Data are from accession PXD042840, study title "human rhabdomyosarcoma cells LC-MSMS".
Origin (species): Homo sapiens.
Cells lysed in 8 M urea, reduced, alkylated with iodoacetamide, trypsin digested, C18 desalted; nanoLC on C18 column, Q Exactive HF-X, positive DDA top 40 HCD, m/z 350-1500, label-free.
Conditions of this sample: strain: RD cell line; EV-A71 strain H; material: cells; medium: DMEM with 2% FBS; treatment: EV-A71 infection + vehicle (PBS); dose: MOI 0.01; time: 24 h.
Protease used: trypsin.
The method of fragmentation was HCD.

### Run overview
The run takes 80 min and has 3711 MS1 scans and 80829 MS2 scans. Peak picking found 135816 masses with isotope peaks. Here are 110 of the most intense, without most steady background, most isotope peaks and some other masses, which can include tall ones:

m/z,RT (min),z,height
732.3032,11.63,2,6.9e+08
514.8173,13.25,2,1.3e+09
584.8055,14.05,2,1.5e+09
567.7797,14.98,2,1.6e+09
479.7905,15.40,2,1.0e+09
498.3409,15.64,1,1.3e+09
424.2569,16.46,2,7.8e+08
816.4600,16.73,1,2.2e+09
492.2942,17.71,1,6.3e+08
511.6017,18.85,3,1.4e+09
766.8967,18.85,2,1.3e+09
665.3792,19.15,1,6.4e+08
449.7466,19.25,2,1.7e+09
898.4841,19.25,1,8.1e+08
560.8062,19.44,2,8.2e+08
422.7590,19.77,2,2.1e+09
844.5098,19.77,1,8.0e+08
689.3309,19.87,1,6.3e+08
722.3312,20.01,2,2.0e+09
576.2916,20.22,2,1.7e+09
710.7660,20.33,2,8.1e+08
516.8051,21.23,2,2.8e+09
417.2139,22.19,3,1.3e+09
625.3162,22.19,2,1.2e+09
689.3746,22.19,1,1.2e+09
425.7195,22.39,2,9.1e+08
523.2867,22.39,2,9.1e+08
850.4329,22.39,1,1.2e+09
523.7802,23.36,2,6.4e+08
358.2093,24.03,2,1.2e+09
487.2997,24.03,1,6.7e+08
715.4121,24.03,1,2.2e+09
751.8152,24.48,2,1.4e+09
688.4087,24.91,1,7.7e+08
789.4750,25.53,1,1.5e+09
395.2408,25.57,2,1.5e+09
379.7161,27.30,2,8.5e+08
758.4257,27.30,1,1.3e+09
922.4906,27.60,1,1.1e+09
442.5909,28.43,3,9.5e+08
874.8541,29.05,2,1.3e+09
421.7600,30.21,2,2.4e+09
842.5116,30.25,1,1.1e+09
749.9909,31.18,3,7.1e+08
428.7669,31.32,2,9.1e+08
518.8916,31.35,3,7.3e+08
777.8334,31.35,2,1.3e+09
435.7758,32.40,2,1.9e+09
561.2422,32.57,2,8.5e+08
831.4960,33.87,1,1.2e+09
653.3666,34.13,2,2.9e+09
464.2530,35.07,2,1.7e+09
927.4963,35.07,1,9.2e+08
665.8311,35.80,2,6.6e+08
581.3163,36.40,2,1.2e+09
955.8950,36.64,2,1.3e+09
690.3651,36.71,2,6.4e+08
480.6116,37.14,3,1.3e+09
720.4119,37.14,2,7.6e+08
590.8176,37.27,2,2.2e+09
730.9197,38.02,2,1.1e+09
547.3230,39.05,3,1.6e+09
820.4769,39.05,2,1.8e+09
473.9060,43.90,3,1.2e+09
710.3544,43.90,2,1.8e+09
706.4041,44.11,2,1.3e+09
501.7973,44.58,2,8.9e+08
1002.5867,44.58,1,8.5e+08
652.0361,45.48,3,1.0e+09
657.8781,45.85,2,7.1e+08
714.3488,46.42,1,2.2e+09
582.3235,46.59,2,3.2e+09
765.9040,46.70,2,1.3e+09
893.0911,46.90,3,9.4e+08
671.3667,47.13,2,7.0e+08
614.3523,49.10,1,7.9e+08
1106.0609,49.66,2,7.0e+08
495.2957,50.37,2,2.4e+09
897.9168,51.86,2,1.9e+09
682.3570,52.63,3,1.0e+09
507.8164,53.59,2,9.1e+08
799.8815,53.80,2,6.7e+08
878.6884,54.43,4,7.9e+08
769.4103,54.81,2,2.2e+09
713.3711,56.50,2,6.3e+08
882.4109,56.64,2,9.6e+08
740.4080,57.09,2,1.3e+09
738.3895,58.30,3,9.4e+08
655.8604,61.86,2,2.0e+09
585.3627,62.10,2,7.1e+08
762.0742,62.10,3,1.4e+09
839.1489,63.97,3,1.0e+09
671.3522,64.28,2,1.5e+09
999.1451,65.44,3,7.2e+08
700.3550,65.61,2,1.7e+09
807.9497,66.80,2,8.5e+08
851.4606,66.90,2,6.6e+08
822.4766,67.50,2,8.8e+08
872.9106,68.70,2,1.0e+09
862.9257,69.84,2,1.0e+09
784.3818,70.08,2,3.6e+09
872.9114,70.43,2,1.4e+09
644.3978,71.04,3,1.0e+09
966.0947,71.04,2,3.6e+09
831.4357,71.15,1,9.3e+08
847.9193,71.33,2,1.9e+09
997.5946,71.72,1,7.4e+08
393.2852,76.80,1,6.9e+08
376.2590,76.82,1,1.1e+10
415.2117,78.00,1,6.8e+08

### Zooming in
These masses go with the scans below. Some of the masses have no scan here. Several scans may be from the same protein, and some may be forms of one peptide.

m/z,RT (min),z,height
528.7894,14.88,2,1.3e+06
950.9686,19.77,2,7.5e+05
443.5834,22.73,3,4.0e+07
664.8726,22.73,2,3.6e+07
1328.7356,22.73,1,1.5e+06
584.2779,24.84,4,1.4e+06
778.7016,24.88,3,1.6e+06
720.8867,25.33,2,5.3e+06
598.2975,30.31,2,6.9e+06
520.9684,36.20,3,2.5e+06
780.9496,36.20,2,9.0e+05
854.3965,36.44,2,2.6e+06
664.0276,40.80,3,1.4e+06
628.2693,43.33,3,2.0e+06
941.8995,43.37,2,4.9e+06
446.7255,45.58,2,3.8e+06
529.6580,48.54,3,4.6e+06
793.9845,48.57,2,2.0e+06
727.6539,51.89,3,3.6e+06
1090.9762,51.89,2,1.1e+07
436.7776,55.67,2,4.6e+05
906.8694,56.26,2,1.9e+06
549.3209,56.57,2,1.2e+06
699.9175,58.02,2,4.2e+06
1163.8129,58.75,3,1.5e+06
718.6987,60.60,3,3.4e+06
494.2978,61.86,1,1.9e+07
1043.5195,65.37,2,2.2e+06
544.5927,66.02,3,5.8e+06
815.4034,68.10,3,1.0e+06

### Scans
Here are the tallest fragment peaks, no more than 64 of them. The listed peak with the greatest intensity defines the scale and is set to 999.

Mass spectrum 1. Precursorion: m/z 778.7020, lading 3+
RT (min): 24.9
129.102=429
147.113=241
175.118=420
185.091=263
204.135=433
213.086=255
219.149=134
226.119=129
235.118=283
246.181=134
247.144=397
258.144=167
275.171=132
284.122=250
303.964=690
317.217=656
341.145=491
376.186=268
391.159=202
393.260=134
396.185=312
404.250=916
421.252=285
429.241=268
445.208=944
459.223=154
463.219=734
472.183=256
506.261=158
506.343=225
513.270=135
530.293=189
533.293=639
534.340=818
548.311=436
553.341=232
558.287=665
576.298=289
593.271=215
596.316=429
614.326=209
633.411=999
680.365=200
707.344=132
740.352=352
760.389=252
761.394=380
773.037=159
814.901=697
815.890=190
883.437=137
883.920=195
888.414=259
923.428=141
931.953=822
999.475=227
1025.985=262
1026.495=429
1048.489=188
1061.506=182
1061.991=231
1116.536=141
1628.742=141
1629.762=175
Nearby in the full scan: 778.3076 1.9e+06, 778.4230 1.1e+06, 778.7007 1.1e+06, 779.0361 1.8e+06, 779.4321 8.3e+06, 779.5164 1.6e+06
Ranking:
1. DPAGMPHPETGKDLYEPSHGAK: secure, 99%
Ion assignments: 147.11 -> y1 | 275.17 -> y3 | 596.32 -> y6 | 888.41 -> y8 | 1116.54 -> y10 | 814.90 -> y15^2 | 883.44 -> y16^2 | 931.95 -> y17^2 | 1025.99 -> y19^2 | 1061.51 -> y20^2 | 740.35 -> y21^3 | 213.09 -> b2 | 284.12 -> b3 | 341.15 -> b4 | 472.18 -> b5 | 129.10 -> y1-H2O | 258.14 -> y3-NH3 | 707.34 -> y7-H2O | 923.43 -> y17-NH3^2 | 185.09 -> a2 | 773.04 -> precursor-NH3^3 | 226.12 -> int(PAG) | 1026.50 -> y19^2 M+1

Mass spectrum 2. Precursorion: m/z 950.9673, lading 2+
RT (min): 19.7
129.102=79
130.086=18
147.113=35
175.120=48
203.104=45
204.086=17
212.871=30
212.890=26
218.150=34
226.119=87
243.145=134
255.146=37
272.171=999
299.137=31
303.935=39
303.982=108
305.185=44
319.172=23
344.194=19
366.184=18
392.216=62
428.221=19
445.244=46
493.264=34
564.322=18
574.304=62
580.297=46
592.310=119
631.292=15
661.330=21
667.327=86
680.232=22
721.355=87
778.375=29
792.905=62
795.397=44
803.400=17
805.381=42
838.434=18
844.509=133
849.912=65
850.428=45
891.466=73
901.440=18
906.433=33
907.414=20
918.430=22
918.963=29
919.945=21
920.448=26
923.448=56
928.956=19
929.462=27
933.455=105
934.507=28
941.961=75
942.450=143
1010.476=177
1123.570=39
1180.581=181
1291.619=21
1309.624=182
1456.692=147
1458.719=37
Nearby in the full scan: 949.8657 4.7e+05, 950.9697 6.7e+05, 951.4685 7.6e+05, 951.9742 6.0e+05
Ranking:
1. TTNKFEGLSQQSSTSSAK: secure, 99%
Ion assignments: 147.11 -> y1 | 218.15 -> y2 | 305.19 -> y3 | 392.22 -> y4 | 493.26 -> y5 | 580.30 -> y6 | 667.33 -> y7 | 795.40 -> y8 | 923.45 -> y9 | 1010.48 -> y10 | 1123.57 -> y11 | 1180.58 -> y12 | 1309.62 -> y13 | 1456.69 -> y14 | 792.91 -> y15^2 | 849.91 -> y16^2 | 203.10 -> b2 | 445.24 -> b4 | 592.31 -> b5 | 721.36 -> b6 | 778.38 -> b7 | 891.47 -> b8 | 661.33 -> b12^2 | 129.10 -> y1-H2O | 130.09 -> y1-NH3 | 906.43 -> y9-NH3 | 1291.62 -> y13-H2O | 299.14 -> b3-H2O | 428.22 -> b4-NH3 | 574.30 -> b5-H2O | 941.96 -> precursor-H2O^2 | 942.45 -> precursor-NH3^2 | 243.15 -> int(NK) | 344.19 -> int(TNK)

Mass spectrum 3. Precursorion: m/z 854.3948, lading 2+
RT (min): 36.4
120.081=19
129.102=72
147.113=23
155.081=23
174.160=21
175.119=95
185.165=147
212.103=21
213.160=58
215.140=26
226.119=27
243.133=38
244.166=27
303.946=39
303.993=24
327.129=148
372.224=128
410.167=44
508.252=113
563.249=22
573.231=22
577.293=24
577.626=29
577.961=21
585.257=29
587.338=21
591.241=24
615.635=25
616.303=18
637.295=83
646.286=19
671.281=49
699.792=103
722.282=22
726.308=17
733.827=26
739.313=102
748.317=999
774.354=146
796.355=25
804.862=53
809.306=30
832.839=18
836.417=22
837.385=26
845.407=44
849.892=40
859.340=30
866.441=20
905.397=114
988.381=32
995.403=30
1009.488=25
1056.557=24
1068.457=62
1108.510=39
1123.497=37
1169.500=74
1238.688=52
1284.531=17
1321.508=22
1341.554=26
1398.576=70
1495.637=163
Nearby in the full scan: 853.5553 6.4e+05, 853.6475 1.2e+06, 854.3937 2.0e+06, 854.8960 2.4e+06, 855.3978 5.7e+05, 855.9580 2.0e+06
Ranking:
1. VLPGGDTYMHEGFER: secure, 99%
Ion assignments: 175.12 -> y1 | 508.25 -> y4 | 637.30 -> y5 | 774.35 -> y6 | 905.40 -> y7 | 1068.46 -> y8 | 1169.50 -> y9 | 585.26 -> y9^2 | 1284.53 -> y10 | 1341.55 -> y11 | 671.28 -> y11^2 | 1398.58 -> y12 | 699.79 -> y12^2 | 1495.64 -> y13 | 748.32 -> y13^2 | 804.86 -> y14^2 | 213.16 -> b2 | 739.31 -> y13-H2O^2 | 185.17 -> a2 | 155.08 -> int(PG) | 212.10 -> int(PGG) | 327.13 -> int(PGGD) | 591.24 -> int(PGGDTY) | 120.08 -> F immonium

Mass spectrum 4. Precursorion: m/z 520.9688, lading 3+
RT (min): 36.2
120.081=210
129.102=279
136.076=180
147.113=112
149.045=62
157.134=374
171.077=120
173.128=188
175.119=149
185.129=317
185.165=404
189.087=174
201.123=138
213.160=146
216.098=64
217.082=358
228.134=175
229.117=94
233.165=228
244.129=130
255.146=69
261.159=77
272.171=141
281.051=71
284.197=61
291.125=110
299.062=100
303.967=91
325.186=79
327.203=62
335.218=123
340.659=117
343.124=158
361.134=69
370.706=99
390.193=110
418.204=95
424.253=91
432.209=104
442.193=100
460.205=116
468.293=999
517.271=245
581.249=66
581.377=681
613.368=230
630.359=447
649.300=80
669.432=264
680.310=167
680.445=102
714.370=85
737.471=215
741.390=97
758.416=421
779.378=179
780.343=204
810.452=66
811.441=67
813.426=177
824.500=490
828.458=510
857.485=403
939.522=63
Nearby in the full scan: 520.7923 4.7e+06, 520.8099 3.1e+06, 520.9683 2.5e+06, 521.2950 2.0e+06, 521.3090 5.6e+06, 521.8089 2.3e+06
Ranking:
1. HRDGDVVLPAGVVVK: probable, 90%
Ion assignments: 147.11 -> y1 | 173.13 -> y3^2 | 669.43 -> y7 | 335.22 -> y7^2 | 291.13 -> b5^2 | 680.31 -> b6 | 340.66 -> b6^2 | 779.38 -> b7 | 390.19 -> b7^2 | 129.10 -> y1-H2O

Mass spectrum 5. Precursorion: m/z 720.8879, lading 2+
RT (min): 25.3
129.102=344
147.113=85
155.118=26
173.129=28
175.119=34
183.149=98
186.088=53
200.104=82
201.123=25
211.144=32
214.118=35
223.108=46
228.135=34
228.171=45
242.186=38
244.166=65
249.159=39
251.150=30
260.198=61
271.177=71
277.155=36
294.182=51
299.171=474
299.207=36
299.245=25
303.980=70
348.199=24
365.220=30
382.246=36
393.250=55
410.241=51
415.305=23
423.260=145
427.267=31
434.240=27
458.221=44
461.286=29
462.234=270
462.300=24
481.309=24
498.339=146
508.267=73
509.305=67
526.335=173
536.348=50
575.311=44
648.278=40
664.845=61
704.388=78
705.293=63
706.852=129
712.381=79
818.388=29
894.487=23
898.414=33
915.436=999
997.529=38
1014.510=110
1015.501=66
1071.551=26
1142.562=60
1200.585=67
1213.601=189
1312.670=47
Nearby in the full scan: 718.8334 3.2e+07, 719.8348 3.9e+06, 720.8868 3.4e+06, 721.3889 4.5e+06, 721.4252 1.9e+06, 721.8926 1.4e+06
Ranking:
1. KVAQVPLGPEC(cam)SR: secure, 99%
Ion assignments: 175.12 -> y1 | 648.28 -> y5 | 705.29 -> y6 | 818.39 -> y7 | 915.44 -> y8 | 458.22 -> y8^2 | 1014.51 -> y9 | 1142.56 -> y10 | 1213.60 -> y11 | 1312.67 -> y12 | 228.17 -> b2 | 299.21 -> b3 | 427.27 -> b4 | 526.34 -> b5 | 898.41 -> y8-NH3 | 211.14 -> b2-NH3 | 410.24 -> b4-NH3 | 509.31 -> b5-NH3 | 498.34 -> a5 | 299.17 -> int(VAQ) | 365.22 -> int(PLGP)

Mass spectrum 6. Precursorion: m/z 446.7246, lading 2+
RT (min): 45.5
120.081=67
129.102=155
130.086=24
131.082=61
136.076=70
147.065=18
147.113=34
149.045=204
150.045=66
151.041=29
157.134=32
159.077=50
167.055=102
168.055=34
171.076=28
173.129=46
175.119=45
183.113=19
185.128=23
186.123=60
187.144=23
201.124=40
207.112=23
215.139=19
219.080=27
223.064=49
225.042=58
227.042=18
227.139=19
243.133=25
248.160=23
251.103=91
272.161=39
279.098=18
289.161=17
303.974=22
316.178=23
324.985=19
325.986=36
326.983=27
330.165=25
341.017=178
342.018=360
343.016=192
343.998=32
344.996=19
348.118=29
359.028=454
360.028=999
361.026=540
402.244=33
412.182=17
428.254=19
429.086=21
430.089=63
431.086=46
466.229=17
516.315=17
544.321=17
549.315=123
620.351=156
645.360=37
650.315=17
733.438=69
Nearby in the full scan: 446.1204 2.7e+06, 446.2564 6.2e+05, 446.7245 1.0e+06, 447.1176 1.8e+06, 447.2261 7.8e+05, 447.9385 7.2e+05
Ranking:
1. (ac)-SLSSGASGGK: uncertain, 50%
Ion assignments: 147.11 -> y1 | 650.32 -> y8 | 243.13 -> b2 | 330.17 -> b3 | 129.10 -> y1-H2O | 130.09 -> y1-NH3 | 186.12 -> y2-H2O | 215.14 -> a2
Another precursor seems to contribute: SALAFLNR (2+, m/z 446.26): 159.08 -> b2 | 175.12 -> y1 | 272.16 -> b3 | 289.16 -> y2 | 402.24 -> y3 | 549.32 -> y4 | 620.35 -> y5 | 733.44 -> y6

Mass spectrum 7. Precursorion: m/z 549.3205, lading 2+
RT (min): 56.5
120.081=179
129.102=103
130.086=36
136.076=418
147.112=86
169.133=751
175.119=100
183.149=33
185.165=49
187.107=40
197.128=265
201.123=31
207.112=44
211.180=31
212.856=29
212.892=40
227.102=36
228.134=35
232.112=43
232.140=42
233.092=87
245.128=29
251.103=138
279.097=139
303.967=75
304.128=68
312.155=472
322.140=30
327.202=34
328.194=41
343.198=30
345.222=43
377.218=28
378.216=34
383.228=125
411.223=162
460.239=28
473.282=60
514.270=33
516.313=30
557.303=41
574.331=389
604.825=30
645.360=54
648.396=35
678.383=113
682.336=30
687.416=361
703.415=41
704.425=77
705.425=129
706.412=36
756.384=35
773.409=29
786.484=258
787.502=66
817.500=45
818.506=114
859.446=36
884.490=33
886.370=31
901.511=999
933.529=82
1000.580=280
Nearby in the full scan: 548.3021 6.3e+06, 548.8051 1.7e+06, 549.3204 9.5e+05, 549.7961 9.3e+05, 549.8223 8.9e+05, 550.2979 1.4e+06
Ranking:
1. PVDVLTQIGR: secure, 99%
Ion assignments: 175.12 -> y1 | 232.14 -> y2 | 345.22 -> y3 | 473.28 -> y4 | 574.33 -> y5 | 687.42 -> y6 | 786.48 -> y7 | 901.51 -> y8 | 1000.58 -> y9 | 197.13 -> b2 | 312.16 -> b3 | 411.22 -> b4 | 328.19 -> y3-NH3 | 557.30 -> y5-NH3 | 884.49 -> y8-NH3 | 169.13 -> a2 | 383.23 -> a4 | 343.20 -> int(LTQ)

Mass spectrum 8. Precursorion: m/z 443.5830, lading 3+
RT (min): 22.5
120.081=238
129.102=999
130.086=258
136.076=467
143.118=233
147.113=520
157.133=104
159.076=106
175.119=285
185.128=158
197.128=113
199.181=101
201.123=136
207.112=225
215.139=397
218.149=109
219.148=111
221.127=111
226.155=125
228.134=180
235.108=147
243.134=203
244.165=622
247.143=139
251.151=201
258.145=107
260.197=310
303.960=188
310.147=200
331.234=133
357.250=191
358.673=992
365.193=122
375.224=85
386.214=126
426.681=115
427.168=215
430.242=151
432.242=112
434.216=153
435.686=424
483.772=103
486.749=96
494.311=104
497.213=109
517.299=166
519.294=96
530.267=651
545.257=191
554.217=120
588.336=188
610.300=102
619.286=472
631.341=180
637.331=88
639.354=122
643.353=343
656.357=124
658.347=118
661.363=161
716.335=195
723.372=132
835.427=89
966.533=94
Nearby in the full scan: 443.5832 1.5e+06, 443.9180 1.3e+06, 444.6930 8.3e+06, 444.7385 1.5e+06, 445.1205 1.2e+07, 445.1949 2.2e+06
Ranking:
1. KYASSANLHLPK: secure, 99%
Ion assignments: 147.11 -> y1 | 244.17 -> y2 | 357.25 -> y3 | 494.31 -> y4 | 966.53 -> y9 | 483.77 -> y9^2 | 519.29 -> y10^2 | 835.43 -> b8 | 486.75 -> b9^2 | 129.10 -> y1-H2O | 130.09 -> y1-NH3 | 226.16 -> y2-H2O | 136.08 -> Y immonium

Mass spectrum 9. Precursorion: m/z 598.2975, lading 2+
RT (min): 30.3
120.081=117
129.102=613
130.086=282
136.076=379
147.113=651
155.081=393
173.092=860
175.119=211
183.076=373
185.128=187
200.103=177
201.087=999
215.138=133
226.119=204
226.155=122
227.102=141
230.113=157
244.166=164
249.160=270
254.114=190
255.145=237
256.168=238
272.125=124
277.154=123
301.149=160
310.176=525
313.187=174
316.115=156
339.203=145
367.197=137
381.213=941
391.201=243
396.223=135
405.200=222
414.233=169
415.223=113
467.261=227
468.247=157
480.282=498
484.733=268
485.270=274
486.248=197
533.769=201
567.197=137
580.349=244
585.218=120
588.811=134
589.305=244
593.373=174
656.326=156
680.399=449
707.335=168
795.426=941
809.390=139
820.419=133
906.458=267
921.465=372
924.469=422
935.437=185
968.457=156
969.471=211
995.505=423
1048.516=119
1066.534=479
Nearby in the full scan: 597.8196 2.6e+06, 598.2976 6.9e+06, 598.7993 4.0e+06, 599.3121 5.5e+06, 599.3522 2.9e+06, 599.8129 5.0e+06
Ranking:
1. EAAEN(deam)SLVAYK: secure, 99%
Ion assignments: 147.11 -> y1 | 310.18 -> y2 | 381.21 -> y3 | 480.28 -> y4 | 680.40 -> y6 | 795.43 -> y7 | 924.47 -> y8 | 995.51 -> y9 | 1066.53 -> y10 | 533.77 -> y10^2 | 201.09 -> b2 | 272.13 -> b3 | 129.10 -> y1-H2O | 130.09 -> y1-NH3 | 906.46 -> y8-H2O | 183.08 -> b2-H2O | 254.11 -> b3-H2O | 585.22 -> b6-H2O | 173.09 -> a2 | 316.12 -> int(AEN(deam)) | 136.08 -> Y immonium

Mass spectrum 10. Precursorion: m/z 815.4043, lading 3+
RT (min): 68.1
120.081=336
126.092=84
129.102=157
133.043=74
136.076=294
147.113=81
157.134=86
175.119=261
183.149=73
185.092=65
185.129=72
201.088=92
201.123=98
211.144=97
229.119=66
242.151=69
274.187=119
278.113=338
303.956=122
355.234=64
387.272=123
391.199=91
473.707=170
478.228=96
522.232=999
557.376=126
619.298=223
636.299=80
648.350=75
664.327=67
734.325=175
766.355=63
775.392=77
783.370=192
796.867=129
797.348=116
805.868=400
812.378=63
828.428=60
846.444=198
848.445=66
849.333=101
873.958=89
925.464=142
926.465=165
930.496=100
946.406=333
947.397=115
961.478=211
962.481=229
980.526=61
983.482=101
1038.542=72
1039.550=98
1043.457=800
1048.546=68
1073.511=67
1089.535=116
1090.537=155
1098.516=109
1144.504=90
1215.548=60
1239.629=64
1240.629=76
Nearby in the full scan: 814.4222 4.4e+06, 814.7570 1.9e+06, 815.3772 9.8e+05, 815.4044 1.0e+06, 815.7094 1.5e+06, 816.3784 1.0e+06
Ranking:
1. QTYSGVPIIAANMDTVGTFEMAK: probable, 90%
Ion assignments: 147.11 -> y1 | 478.23 -> y4 | 783.37 -> y7 | 983.48 -> y9 | 1098.52 -> y10 | 636.30 -> b6 | 846.44 -> b8 | 129.10 -> y1-H2O | 201.12 -> y2-NH3 | 766.36 -> y7-NH3 | 734.33 -> y14-H2O^2 | 828.43 -> b8-H2O | 120.08 -> F immonium | 136.08 -> Y immonium

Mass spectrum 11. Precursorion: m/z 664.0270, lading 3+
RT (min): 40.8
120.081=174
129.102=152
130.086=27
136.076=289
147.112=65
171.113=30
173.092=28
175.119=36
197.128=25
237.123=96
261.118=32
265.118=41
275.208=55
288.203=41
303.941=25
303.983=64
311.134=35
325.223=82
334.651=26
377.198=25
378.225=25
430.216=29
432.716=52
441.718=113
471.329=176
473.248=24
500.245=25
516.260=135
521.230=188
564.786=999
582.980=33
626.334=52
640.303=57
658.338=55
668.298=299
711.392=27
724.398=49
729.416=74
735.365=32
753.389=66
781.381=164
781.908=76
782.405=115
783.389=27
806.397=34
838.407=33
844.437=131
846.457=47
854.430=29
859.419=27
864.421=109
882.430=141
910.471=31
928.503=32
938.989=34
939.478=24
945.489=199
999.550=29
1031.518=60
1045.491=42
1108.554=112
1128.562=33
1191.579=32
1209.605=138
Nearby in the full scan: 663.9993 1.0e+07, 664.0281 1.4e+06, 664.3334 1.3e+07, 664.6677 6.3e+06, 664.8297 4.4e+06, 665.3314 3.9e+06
Ranking:
1. LGEKDTSLYRPALEELR: probable, 90%
Ion assignments: 175.12 -> y1 | 288.20 -> y2 | 724.40 -> y12^2 | 781.91 -> y13^2 | 910.47 -> y15^2 | 938.99 -> y16^2 | 171.11 -> b2 | 844.44 -> b8 | 136.08 -> Y immonium | 782.41 -> y13^2 M+1
Another precursor seems to contribute: RGFC(cam)FITYTDEEPVKK (3+, m/z 664.00): 147.11 -> y1 | 275.21 -> y2 | 471.33 -> y4 | 521.23 -> b4 | 668.30 -> b5 | 729.42 -> y6 | 781.38 -> b6 | 882.43 -> b7 | 945.49 -> y8 | 1045.49 -> b8 | 1108.55 -> y9

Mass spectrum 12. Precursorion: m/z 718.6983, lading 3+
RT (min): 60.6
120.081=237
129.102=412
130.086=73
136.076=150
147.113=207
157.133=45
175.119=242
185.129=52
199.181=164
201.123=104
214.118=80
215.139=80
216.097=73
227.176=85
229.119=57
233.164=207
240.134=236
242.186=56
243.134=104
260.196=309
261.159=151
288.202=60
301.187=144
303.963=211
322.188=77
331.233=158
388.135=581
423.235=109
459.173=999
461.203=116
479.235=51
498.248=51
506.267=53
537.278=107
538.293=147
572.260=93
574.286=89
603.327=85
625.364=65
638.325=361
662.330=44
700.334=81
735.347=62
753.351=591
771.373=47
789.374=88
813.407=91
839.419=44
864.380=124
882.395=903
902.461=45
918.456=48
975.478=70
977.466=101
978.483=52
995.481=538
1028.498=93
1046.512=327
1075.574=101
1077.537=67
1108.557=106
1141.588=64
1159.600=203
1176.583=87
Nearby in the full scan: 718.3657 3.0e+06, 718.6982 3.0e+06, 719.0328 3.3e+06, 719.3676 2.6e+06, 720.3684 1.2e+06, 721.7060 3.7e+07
Ranking:
1. EKPSFELSGALLEDTNTFR: secure, 99%
Ion assignments: 175.12 -> y1 | 322.19 -> y2 | 423.24 -> y3 | 537.28 -> y4 | 638.33 -> y5 | 753.35 -> y6 | 882.40 -> y7 | 995.48 -> y8 | 498.25 -> y8^2 | 1108.56 -> y9 | 662.33 -> y12^2 | 918.46 -> b8 | 975.48 -> b9 | 1046.51 -> b10 | 1159.60 -> b11 | 735.35 -> y6-H2O | 864.38 -> y7-H2O | 977.47 -> y8-H2O | 240.13 -> b2-H2O | 700.33 -> b6-H2O | 813.41 -> b7-H2O | 479.24 -> b9-H2O^2 | 1028.50 -> b10-H2O | 1141.59 -> b11-H2O | 1077.54 -> precursor^2 | 157.13 -> int(AL-CO) | 185.13 -> int(AL) | 199.18 -> int(LL-CO) | 201.12 -> int(LS) | 215.14 -> int(EL-CO) | 216.10 -> int(TN) | 227.18 -> int(LL) | 243.13 -> int(EL) | 461.20 -> int(PSFE) | 574.29 -> int(PSFEL) | 120.08 -> F immonium

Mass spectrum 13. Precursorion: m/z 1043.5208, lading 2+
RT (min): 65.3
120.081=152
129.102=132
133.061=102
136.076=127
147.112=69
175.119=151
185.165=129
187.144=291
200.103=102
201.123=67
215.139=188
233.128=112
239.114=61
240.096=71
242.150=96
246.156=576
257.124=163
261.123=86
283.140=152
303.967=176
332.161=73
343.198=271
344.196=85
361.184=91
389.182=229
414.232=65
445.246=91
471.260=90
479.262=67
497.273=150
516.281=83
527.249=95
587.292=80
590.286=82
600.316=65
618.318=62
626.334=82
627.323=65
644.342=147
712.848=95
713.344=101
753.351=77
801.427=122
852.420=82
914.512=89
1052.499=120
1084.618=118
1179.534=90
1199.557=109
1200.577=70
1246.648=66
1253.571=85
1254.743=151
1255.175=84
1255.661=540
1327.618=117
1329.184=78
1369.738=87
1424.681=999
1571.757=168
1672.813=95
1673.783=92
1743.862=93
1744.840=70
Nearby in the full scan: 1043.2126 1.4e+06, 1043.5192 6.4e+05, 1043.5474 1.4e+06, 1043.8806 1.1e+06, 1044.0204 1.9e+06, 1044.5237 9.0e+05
Ranking:
1. TLQATFPGAFGELYTQN(deam)AR: secure, 99%
Ion assignments: 175.12 -> y1 | 246.16 -> y2 | 361.18 -> y3 | 590.29 -> y5 | 753.35 -> y6 | 1052.50 -> y9 | 1199.56 -> y10 | 1327.62 -> y12 | 1424.68 -> y13 | 712.85 -> y13^2 | 1571.76 -> y14 | 1672.81 -> y15 | 1743.86 -> y16 | 215.14 -> b2 | 343.20 -> b3 | 414.23 -> b4 | 1253.57 -> y11-NH3 | 497.27 -> b5-H2O | 644.34 -> b6-H2O | 187.14 -> a2 | 200.10 -> int(QA) | 242.15 -> int(LQ) | 120.08 -> F immonium | 136.08 -> Y immonium | 713.34 -> y13^2 M+1

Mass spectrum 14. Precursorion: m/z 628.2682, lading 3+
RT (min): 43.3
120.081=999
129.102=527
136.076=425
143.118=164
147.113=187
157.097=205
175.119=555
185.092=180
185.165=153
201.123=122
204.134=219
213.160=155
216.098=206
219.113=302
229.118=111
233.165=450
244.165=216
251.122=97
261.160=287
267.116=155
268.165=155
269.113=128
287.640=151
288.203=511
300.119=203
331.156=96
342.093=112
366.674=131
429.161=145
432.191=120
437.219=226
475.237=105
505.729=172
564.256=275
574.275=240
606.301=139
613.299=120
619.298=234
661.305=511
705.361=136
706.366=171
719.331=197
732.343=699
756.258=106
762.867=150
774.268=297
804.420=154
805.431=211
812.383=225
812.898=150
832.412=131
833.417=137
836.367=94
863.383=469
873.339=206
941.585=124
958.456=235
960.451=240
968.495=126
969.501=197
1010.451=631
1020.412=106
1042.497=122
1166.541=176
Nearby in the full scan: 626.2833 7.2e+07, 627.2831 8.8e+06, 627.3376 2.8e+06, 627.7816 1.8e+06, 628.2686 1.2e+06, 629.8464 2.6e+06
Ranking:
1. PSDEC(cam)GAGVFMASHFDR: secure, 99%
Ion assignments: 175.12 -> y1 | 437.22 -> y3 | 219.11 -> y3^2 | 574.28 -> y4 | 287.64 -> y4^2 | 661.31 -> y5 | 331.16 -> y5^2 | 732.34 -> y6 | 366.67 -> y6^2 | 863.38 -> y7 | 432.19 -> y7^2 | 1010.45 -> y8 | 505.73 -> y8^2 | 1166.54 -> y10 | 619.30 -> y11^2 | 185.09 -> b2 | 300.12 -> b3 | 429.16 -> b4 | 774.27 -> b8 | 873.34 -> b9 | 1020.41 -> b10 | 756.26 -> b8-H2O | 157.10 -> a2 | 120.08 -> F immonium

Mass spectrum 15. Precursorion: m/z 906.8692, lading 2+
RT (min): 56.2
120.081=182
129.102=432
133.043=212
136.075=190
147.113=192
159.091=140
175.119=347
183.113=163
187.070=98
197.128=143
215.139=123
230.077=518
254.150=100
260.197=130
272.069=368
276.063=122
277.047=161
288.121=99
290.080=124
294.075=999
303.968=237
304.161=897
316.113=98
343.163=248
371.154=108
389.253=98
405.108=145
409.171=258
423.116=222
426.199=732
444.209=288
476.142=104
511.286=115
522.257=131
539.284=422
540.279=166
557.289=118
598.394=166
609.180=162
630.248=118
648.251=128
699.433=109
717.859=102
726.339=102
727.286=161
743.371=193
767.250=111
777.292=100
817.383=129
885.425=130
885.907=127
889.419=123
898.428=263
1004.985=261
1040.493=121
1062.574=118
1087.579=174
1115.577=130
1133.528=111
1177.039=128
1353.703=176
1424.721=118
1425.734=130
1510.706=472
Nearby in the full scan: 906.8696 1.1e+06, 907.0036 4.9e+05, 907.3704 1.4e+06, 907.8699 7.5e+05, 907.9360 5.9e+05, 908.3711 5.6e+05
Ranking:
1. DNLTLWTSDSAGEEC(cam)D: secure, 99%
Ion assignments: 294.08 -> y2 | 423.12 -> y3 | 609.18 -> y5 | 767.25 -> y7 | 230.08 -> b2 | 343.16 -> b3 | 444.21 -> b4 | 557.29 -> b5 | 743.37 -> b6 | 276.06 -> y2-H2O | 405.11 -> y3-H2O | 426.20 -> b4-H2O | 539.28 -> b5-H2O | 726.34 -> b6-NH3 | 316.11 -> int(GEE) | 476.14 -> int(GEEC(cam)) | 133.04 -> C(cam) immonium | 159.09 -> W immonium

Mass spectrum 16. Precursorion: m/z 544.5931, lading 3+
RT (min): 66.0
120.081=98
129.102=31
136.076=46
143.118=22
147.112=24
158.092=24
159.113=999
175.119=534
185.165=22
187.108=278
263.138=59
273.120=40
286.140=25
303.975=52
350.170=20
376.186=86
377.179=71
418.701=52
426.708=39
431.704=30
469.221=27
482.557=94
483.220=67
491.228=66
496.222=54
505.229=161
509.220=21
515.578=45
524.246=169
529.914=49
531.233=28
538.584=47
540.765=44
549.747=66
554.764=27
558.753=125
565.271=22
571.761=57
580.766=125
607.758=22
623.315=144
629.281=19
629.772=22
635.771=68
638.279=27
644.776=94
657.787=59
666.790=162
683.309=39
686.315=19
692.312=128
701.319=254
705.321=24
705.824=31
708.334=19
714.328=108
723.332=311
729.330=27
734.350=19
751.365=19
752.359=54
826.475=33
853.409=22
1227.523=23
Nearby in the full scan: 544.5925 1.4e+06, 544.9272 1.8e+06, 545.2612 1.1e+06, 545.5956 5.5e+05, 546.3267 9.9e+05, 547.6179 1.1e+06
Ranking: no confident match

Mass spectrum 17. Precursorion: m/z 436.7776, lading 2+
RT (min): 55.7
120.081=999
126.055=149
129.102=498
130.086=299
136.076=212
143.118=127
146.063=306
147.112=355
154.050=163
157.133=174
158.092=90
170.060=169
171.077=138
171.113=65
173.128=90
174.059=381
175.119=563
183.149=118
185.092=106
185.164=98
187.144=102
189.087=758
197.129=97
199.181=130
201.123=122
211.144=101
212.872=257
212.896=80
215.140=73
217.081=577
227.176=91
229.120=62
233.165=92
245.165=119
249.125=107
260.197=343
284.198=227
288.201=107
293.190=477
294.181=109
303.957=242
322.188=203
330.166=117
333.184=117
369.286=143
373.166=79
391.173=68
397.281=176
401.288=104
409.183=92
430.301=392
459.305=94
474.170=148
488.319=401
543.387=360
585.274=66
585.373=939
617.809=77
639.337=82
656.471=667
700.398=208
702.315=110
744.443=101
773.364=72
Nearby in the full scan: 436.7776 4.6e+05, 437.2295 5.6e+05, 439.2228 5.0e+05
Ranking:
1. SELLGLLK: secure, 99%
Ion assignments: 147.11 -> y1 | 260.20 -> y2 | 430.30 -> y4 | 543.39 -> y5 | 656.47 -> y6 | 217.08 -> b2 | 330.17 -> b3 | 129.10 -> y1-H2O | 130.09 -> y1-NH3 | 189.09 -> a2 | 284.20 -> int(LLG) | 397.28 -> int(LLGL)

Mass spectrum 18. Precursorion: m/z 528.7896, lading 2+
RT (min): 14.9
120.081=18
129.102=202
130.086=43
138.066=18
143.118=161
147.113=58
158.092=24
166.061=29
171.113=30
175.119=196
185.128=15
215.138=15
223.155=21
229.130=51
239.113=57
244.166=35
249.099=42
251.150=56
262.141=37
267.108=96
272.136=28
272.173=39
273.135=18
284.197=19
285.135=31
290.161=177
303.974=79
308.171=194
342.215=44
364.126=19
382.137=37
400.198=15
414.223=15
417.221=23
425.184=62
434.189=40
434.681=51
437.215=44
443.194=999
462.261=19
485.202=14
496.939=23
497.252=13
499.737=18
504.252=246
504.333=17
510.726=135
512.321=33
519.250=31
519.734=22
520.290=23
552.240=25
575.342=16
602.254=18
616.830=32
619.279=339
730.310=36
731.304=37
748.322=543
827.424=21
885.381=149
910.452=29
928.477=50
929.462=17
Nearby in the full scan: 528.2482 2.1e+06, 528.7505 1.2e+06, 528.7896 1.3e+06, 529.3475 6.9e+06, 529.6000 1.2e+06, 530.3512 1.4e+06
Ranking:
1. KTDHLSLDK: probable, 90%
Ion assignments: 147.11 -> y1 | 262.14 -> y2 | 462.26 -> y4 | 575.34 -> y5 | 827.42 -> y7 | 414.22 -> y7^2 | 928.48 -> y8 | 910.45 -> b8 | 129.10 -> y1-H2O | 130.09 -> y1-NH3

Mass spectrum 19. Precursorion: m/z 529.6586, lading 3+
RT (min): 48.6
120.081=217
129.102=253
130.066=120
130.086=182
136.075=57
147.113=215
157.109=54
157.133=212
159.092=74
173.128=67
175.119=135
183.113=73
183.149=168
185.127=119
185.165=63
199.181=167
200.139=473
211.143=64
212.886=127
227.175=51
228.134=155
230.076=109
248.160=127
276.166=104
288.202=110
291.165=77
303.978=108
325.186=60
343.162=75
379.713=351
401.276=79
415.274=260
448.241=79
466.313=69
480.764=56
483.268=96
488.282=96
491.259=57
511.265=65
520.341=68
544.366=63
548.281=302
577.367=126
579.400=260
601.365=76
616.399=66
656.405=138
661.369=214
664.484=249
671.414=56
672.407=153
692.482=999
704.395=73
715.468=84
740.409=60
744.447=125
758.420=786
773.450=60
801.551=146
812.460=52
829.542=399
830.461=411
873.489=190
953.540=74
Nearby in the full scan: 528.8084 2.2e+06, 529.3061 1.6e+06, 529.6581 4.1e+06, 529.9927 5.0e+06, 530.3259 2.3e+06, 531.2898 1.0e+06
Ranking:
1. RPVLLLHPLGGWTK: secure, 99%
Ion assignments: 147.11 -> y1 | 248.16 -> y2 | 491.26 -> y4 | 548.28 -> y5 | 661.37 -> y6 | 758.42 -> y7 | 379.71 -> y7^2 | 448.24 -> y8^2 | 466.31 -> b4 | 579.40 -> b5 | 692.48 -> b6 | 829.54 -> b7 | 415.27 -> b7^2 | 520.34 -> b9^2 | 577.37 -> b11^2 | 129.10 -> y1-H2O | 130.09 -> y1-NH3 | 740.41 -> y7-H2O | 664.48 -> a6 | 801.55 -> a7 | 183.15 -> int(PL-CO) | 199.18 -> int(LL-CO) | 211.14 -> int(PL) | 227.18 -> int(LL) | 325.19 -> int(PLGG) | 511.27 -> int(PLGGW) | 159.09 -> W immonium
Another precursor seems to contribute: NLGTALAELR (2+, m/z 529.31): 175.12 -> y1 | 228.13 -> b2 | 288.20 -> y2 | 488.28 -> y4 | 601.37 -> y5 | 672.41 -> y6 | 773.45 -> y7

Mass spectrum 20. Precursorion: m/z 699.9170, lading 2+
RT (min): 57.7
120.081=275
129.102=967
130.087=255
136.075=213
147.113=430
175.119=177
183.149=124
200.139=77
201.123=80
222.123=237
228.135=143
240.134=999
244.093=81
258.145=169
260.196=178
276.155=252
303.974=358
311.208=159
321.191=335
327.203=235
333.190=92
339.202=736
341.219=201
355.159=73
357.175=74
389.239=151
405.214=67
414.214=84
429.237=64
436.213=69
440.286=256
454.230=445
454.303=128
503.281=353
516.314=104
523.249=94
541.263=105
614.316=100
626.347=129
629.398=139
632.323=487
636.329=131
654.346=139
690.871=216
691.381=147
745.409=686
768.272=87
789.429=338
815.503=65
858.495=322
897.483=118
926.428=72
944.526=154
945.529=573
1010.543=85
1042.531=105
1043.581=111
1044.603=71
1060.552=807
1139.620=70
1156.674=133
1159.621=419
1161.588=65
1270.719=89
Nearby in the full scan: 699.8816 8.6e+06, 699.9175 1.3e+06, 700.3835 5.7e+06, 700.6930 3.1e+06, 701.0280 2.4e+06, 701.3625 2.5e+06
Ranking:
1. KNLVELAELELK: secure, 99%
Ion assignments: 147.11 -> y1 | 260.20 -> y2 | 389.24 -> y3 | 815.50 -> y7 | 944.53 -> y8 | 1043.58 -> y9 | 1156.67 -> y10 | 1270.72 -> y11 | 1139.62 -> b10 | 129.10 -> y1-H2O | 130.09 -> y1-NH3 | 339.20 -> b3-NH3

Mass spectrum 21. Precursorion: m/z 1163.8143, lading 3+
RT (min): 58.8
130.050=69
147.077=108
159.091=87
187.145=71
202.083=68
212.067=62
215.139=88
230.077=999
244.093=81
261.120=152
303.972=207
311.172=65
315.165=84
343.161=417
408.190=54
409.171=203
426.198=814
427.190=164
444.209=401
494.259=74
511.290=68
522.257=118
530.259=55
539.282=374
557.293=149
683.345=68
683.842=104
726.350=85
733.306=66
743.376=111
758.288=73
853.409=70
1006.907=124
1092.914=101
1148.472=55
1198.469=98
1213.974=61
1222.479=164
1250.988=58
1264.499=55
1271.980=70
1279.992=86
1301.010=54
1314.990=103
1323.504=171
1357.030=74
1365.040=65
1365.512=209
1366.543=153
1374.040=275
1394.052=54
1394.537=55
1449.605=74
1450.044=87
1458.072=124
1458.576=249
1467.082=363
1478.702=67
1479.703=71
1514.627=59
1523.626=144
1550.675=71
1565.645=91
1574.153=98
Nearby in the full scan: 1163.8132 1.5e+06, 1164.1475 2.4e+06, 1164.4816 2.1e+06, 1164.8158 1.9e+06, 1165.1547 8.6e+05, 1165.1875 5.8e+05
Ranking:
1. DNLTLWTSDMQGDGEEQNKEALQDVEDENQ with a calcium ion in place of two protons (+37.947 Da); the site is not settled: uncertain, 40%
Ion assignments: 147.08 -> y1 | 261.12 -> y2 | 733.31 -> y6 | 1006.91 -> y17^2 | 1092.91 -> y19^2 | 1222.48 -> y21^2 | 1279.99 -> y22^2 | 1323.50 -> y23^2 | 1374.04 -> y24^2 | 1467.08 -> y25^2 | 1523.63 -> y26^2 | 1574.15 -> y27^2 | 230.08 -> b2 | 343.16 -> b3 | 444.21 -> b4 | 557.29 -> b5 | 743.38 -> b6 | 130.05 -> y1-NH3 | 244.09 -> y2-NH3 | 1213.97 -> y21-NH3^2 | 1314.99 -> y23-NH3^2 | 1365.04 -> y24-H2O^2 | 1365.51 -> y24-NH3^2 | 1458.07 -> y25-H2O^2 | 1458.58 -> y25-NH3^2 | 1514.63 -> y26-H2O^2 | 1565.65 -> y27-NH3^2 | 212.07 -> b2-H2O | 426.20 -> b4-H2O | 427.19 -> b4-NH3 | 539.28 -> b5-H2O | 726.35 -> b6-NH3 | 202.08 -> a2 | 315.17 -> a3 | 187.15 -> int(LT-CO) | 215.14 -> int(LT) | 159.09 -> W immonium

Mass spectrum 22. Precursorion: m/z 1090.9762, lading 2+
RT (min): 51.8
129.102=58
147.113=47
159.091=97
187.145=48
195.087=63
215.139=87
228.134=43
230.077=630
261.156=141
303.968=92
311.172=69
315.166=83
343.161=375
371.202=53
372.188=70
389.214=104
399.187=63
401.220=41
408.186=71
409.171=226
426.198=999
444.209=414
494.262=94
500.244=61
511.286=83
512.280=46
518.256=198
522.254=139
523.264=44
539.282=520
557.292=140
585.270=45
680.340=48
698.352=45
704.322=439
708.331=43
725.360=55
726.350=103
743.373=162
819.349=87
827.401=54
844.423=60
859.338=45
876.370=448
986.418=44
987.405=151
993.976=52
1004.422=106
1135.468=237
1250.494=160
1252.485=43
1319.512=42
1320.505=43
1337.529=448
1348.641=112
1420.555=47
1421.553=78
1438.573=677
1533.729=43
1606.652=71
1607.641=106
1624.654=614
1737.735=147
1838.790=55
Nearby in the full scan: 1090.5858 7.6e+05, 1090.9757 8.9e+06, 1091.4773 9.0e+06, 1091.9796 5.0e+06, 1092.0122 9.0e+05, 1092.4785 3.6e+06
Ranking:
1. DNLTLWTSDMQGDGEEQNK: secure, 99%
Ion assignments: 147.11 -> y1 | 261.16 -> y2 | 389.21 -> y3 | 518.26 -> y4 | 704.32 -> y6 | 819.35 -> y7 | 876.37 -> y8 | 1004.42 -> y9 | 1135.47 -> y10 | 1250.49 -> y11 | 1337.53 -> y12 | 1438.57 -> y13 | 1624.65 -> y14 | 1737.74 -> y15 | 1838.79 -> y16 | 230.08 -> b2 | 343.16 -> b3 | 444.21 -> b4 | 557.29 -> b5 | 743.37 -> b6 | 844.42 -> b7 | 129.10 -> y1-H2O | 371.20 -> y3-H2O | 372.19 -> y3-NH3 | 500.24 -> y4-H2O | 859.34 -> y8-NH3 | 986.42 -> y9-H2O | 987.41 -> y9-NH3 | 1319.51 -> y12-H2O | 1320.51 -> y12-NH3 | 1420.56 -> y13-H2O | 1421.55 -> y13-NH3 | 1606.65 -> y14-H2O | 1607.64 -> y14-NH3 | 426.20 -> b4-H2O | 539.28 -> b5-H2O | 725.36 -> b6-H2O | 726.35 -> b6-NH3 | 827.40 -> b7-NH3 | 315.17 -> a3 | 187.15 -> int(LT-CO) | 215.14 -> int(LT) | 228.13 -> int(NL) | 401.22 -> int(TLW) | 159.09 -> W immonium

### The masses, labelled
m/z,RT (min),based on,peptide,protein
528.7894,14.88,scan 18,KTDHLSLDK,ASAP1
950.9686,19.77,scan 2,TTNKFEGLSQQSSTSSAK,ASAP1
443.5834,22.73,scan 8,KYASSANLHLPK,"SERPINA1 of Bos taurus, a contaminant"
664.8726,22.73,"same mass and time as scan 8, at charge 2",KYASSANLHLPK,"SERPINA1 of Bos taurus, a contaminant"
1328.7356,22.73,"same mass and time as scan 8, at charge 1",KYASSANLHLPK,"SERPINA1 of Bos taurus, a contaminant"
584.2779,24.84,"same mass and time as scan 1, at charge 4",DPAGMPHPETGKDLYEPSHGAK,PAPSS1
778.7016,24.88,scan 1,DPAGMPHPETGKDLYEPSHGAK,PAPSS1
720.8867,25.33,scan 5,KVAQVPLGPEC(cam)SR,GPC1
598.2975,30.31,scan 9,EAAEN(deam)SLVAYK,YWHAE
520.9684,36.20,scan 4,HRDGDVVLPAGVVVK,SNIP1
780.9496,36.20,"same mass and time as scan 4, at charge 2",HRDGDVVLPAGVVVK,SNIP1
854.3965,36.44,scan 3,VLPGGDTYMHEGFER,ANTXR1
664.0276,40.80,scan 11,LGEKDTSLYRPALEELR,PSMD2
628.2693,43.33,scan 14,PSDEC(cam)GAGVFMASHFDR,RPS27A
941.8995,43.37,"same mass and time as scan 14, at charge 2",PSDEC(cam)GAGVFMASHFDR,RPS27A
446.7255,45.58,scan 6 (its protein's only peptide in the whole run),(ac)-SLSSGASGGK (only a guess),"ZNF609, if the peptide is right (rests on one peptide)"
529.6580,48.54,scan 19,RPVLLLHPLGGWTK,PAPSS1
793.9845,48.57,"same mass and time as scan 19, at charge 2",RPVLLLHPLGGWTK,PAPSS1
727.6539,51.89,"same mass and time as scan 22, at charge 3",DNLTLWTSDMQGDGEEQNK,YWHAE
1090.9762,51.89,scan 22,DNLTLWTSDMQGDGEEQNK,YWHAE
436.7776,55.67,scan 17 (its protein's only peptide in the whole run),SELLGLLK,RASSF4 (rests on one peptide)
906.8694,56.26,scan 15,DNLTLWTSDSAGEEC(cam)D,YWHAQ
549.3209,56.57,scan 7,PVDVLTQIGR,TMEM109
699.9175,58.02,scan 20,KNLVELAELELK,SNX6
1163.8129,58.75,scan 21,"DNLTLWTSDMQGDGEEQNKEALQDVEDENQ, carrying a calcium ion in place of two protons (+37.947 Da) at an undetermined site (only a guess)","YWHAE, if the peptide is right"
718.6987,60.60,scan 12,EKPSFELSGALLEDTNTFR,SNIP1
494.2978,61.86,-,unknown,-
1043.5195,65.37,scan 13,TLQATFPGAFGELYTQN(deam)AR,GPC1
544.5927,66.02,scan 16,unknown,-
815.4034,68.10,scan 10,QTYSGVPIIAANMDTVGTFEMAK,GMPR2

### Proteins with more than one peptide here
- Scans 1 and 19: 2 peptides of Bifunctional 3'-phosphoadenosine 5'-phosphosulfate synthase 1 (PAPSS1, O43252). These scans cover residues 446-459 and 523-544 of its 624 residues.
- Scans 2 and 18: 2 peptides of Arf-GAP with SH3 domain, ANK repeat and PH domain-containing protein 1 (ASAP1, Q9ULH1). These scans cover residues 869-886 and 905-913 of its 1129 residues.
- Scans 4 and 12: 2 peptides of Smad nuclear-interacting protein 1 (SNIP1, Q8TAD8). These scans cover residues 16-30 and 222-240 of its 396 residues.
- Scans 5 and 13: 2 peptides of Glypican-1 (GPC1, P35052). These scans cover residues 121-139 and 236-248 of its 558 residues.
- Scans 9 and 22: 2 peptides of 14-3-3 protein epsilon (YWHAE, P62258). These scans cover residues 143-153 and 226-244 of its 255 residues. Scan 21 may belong here too.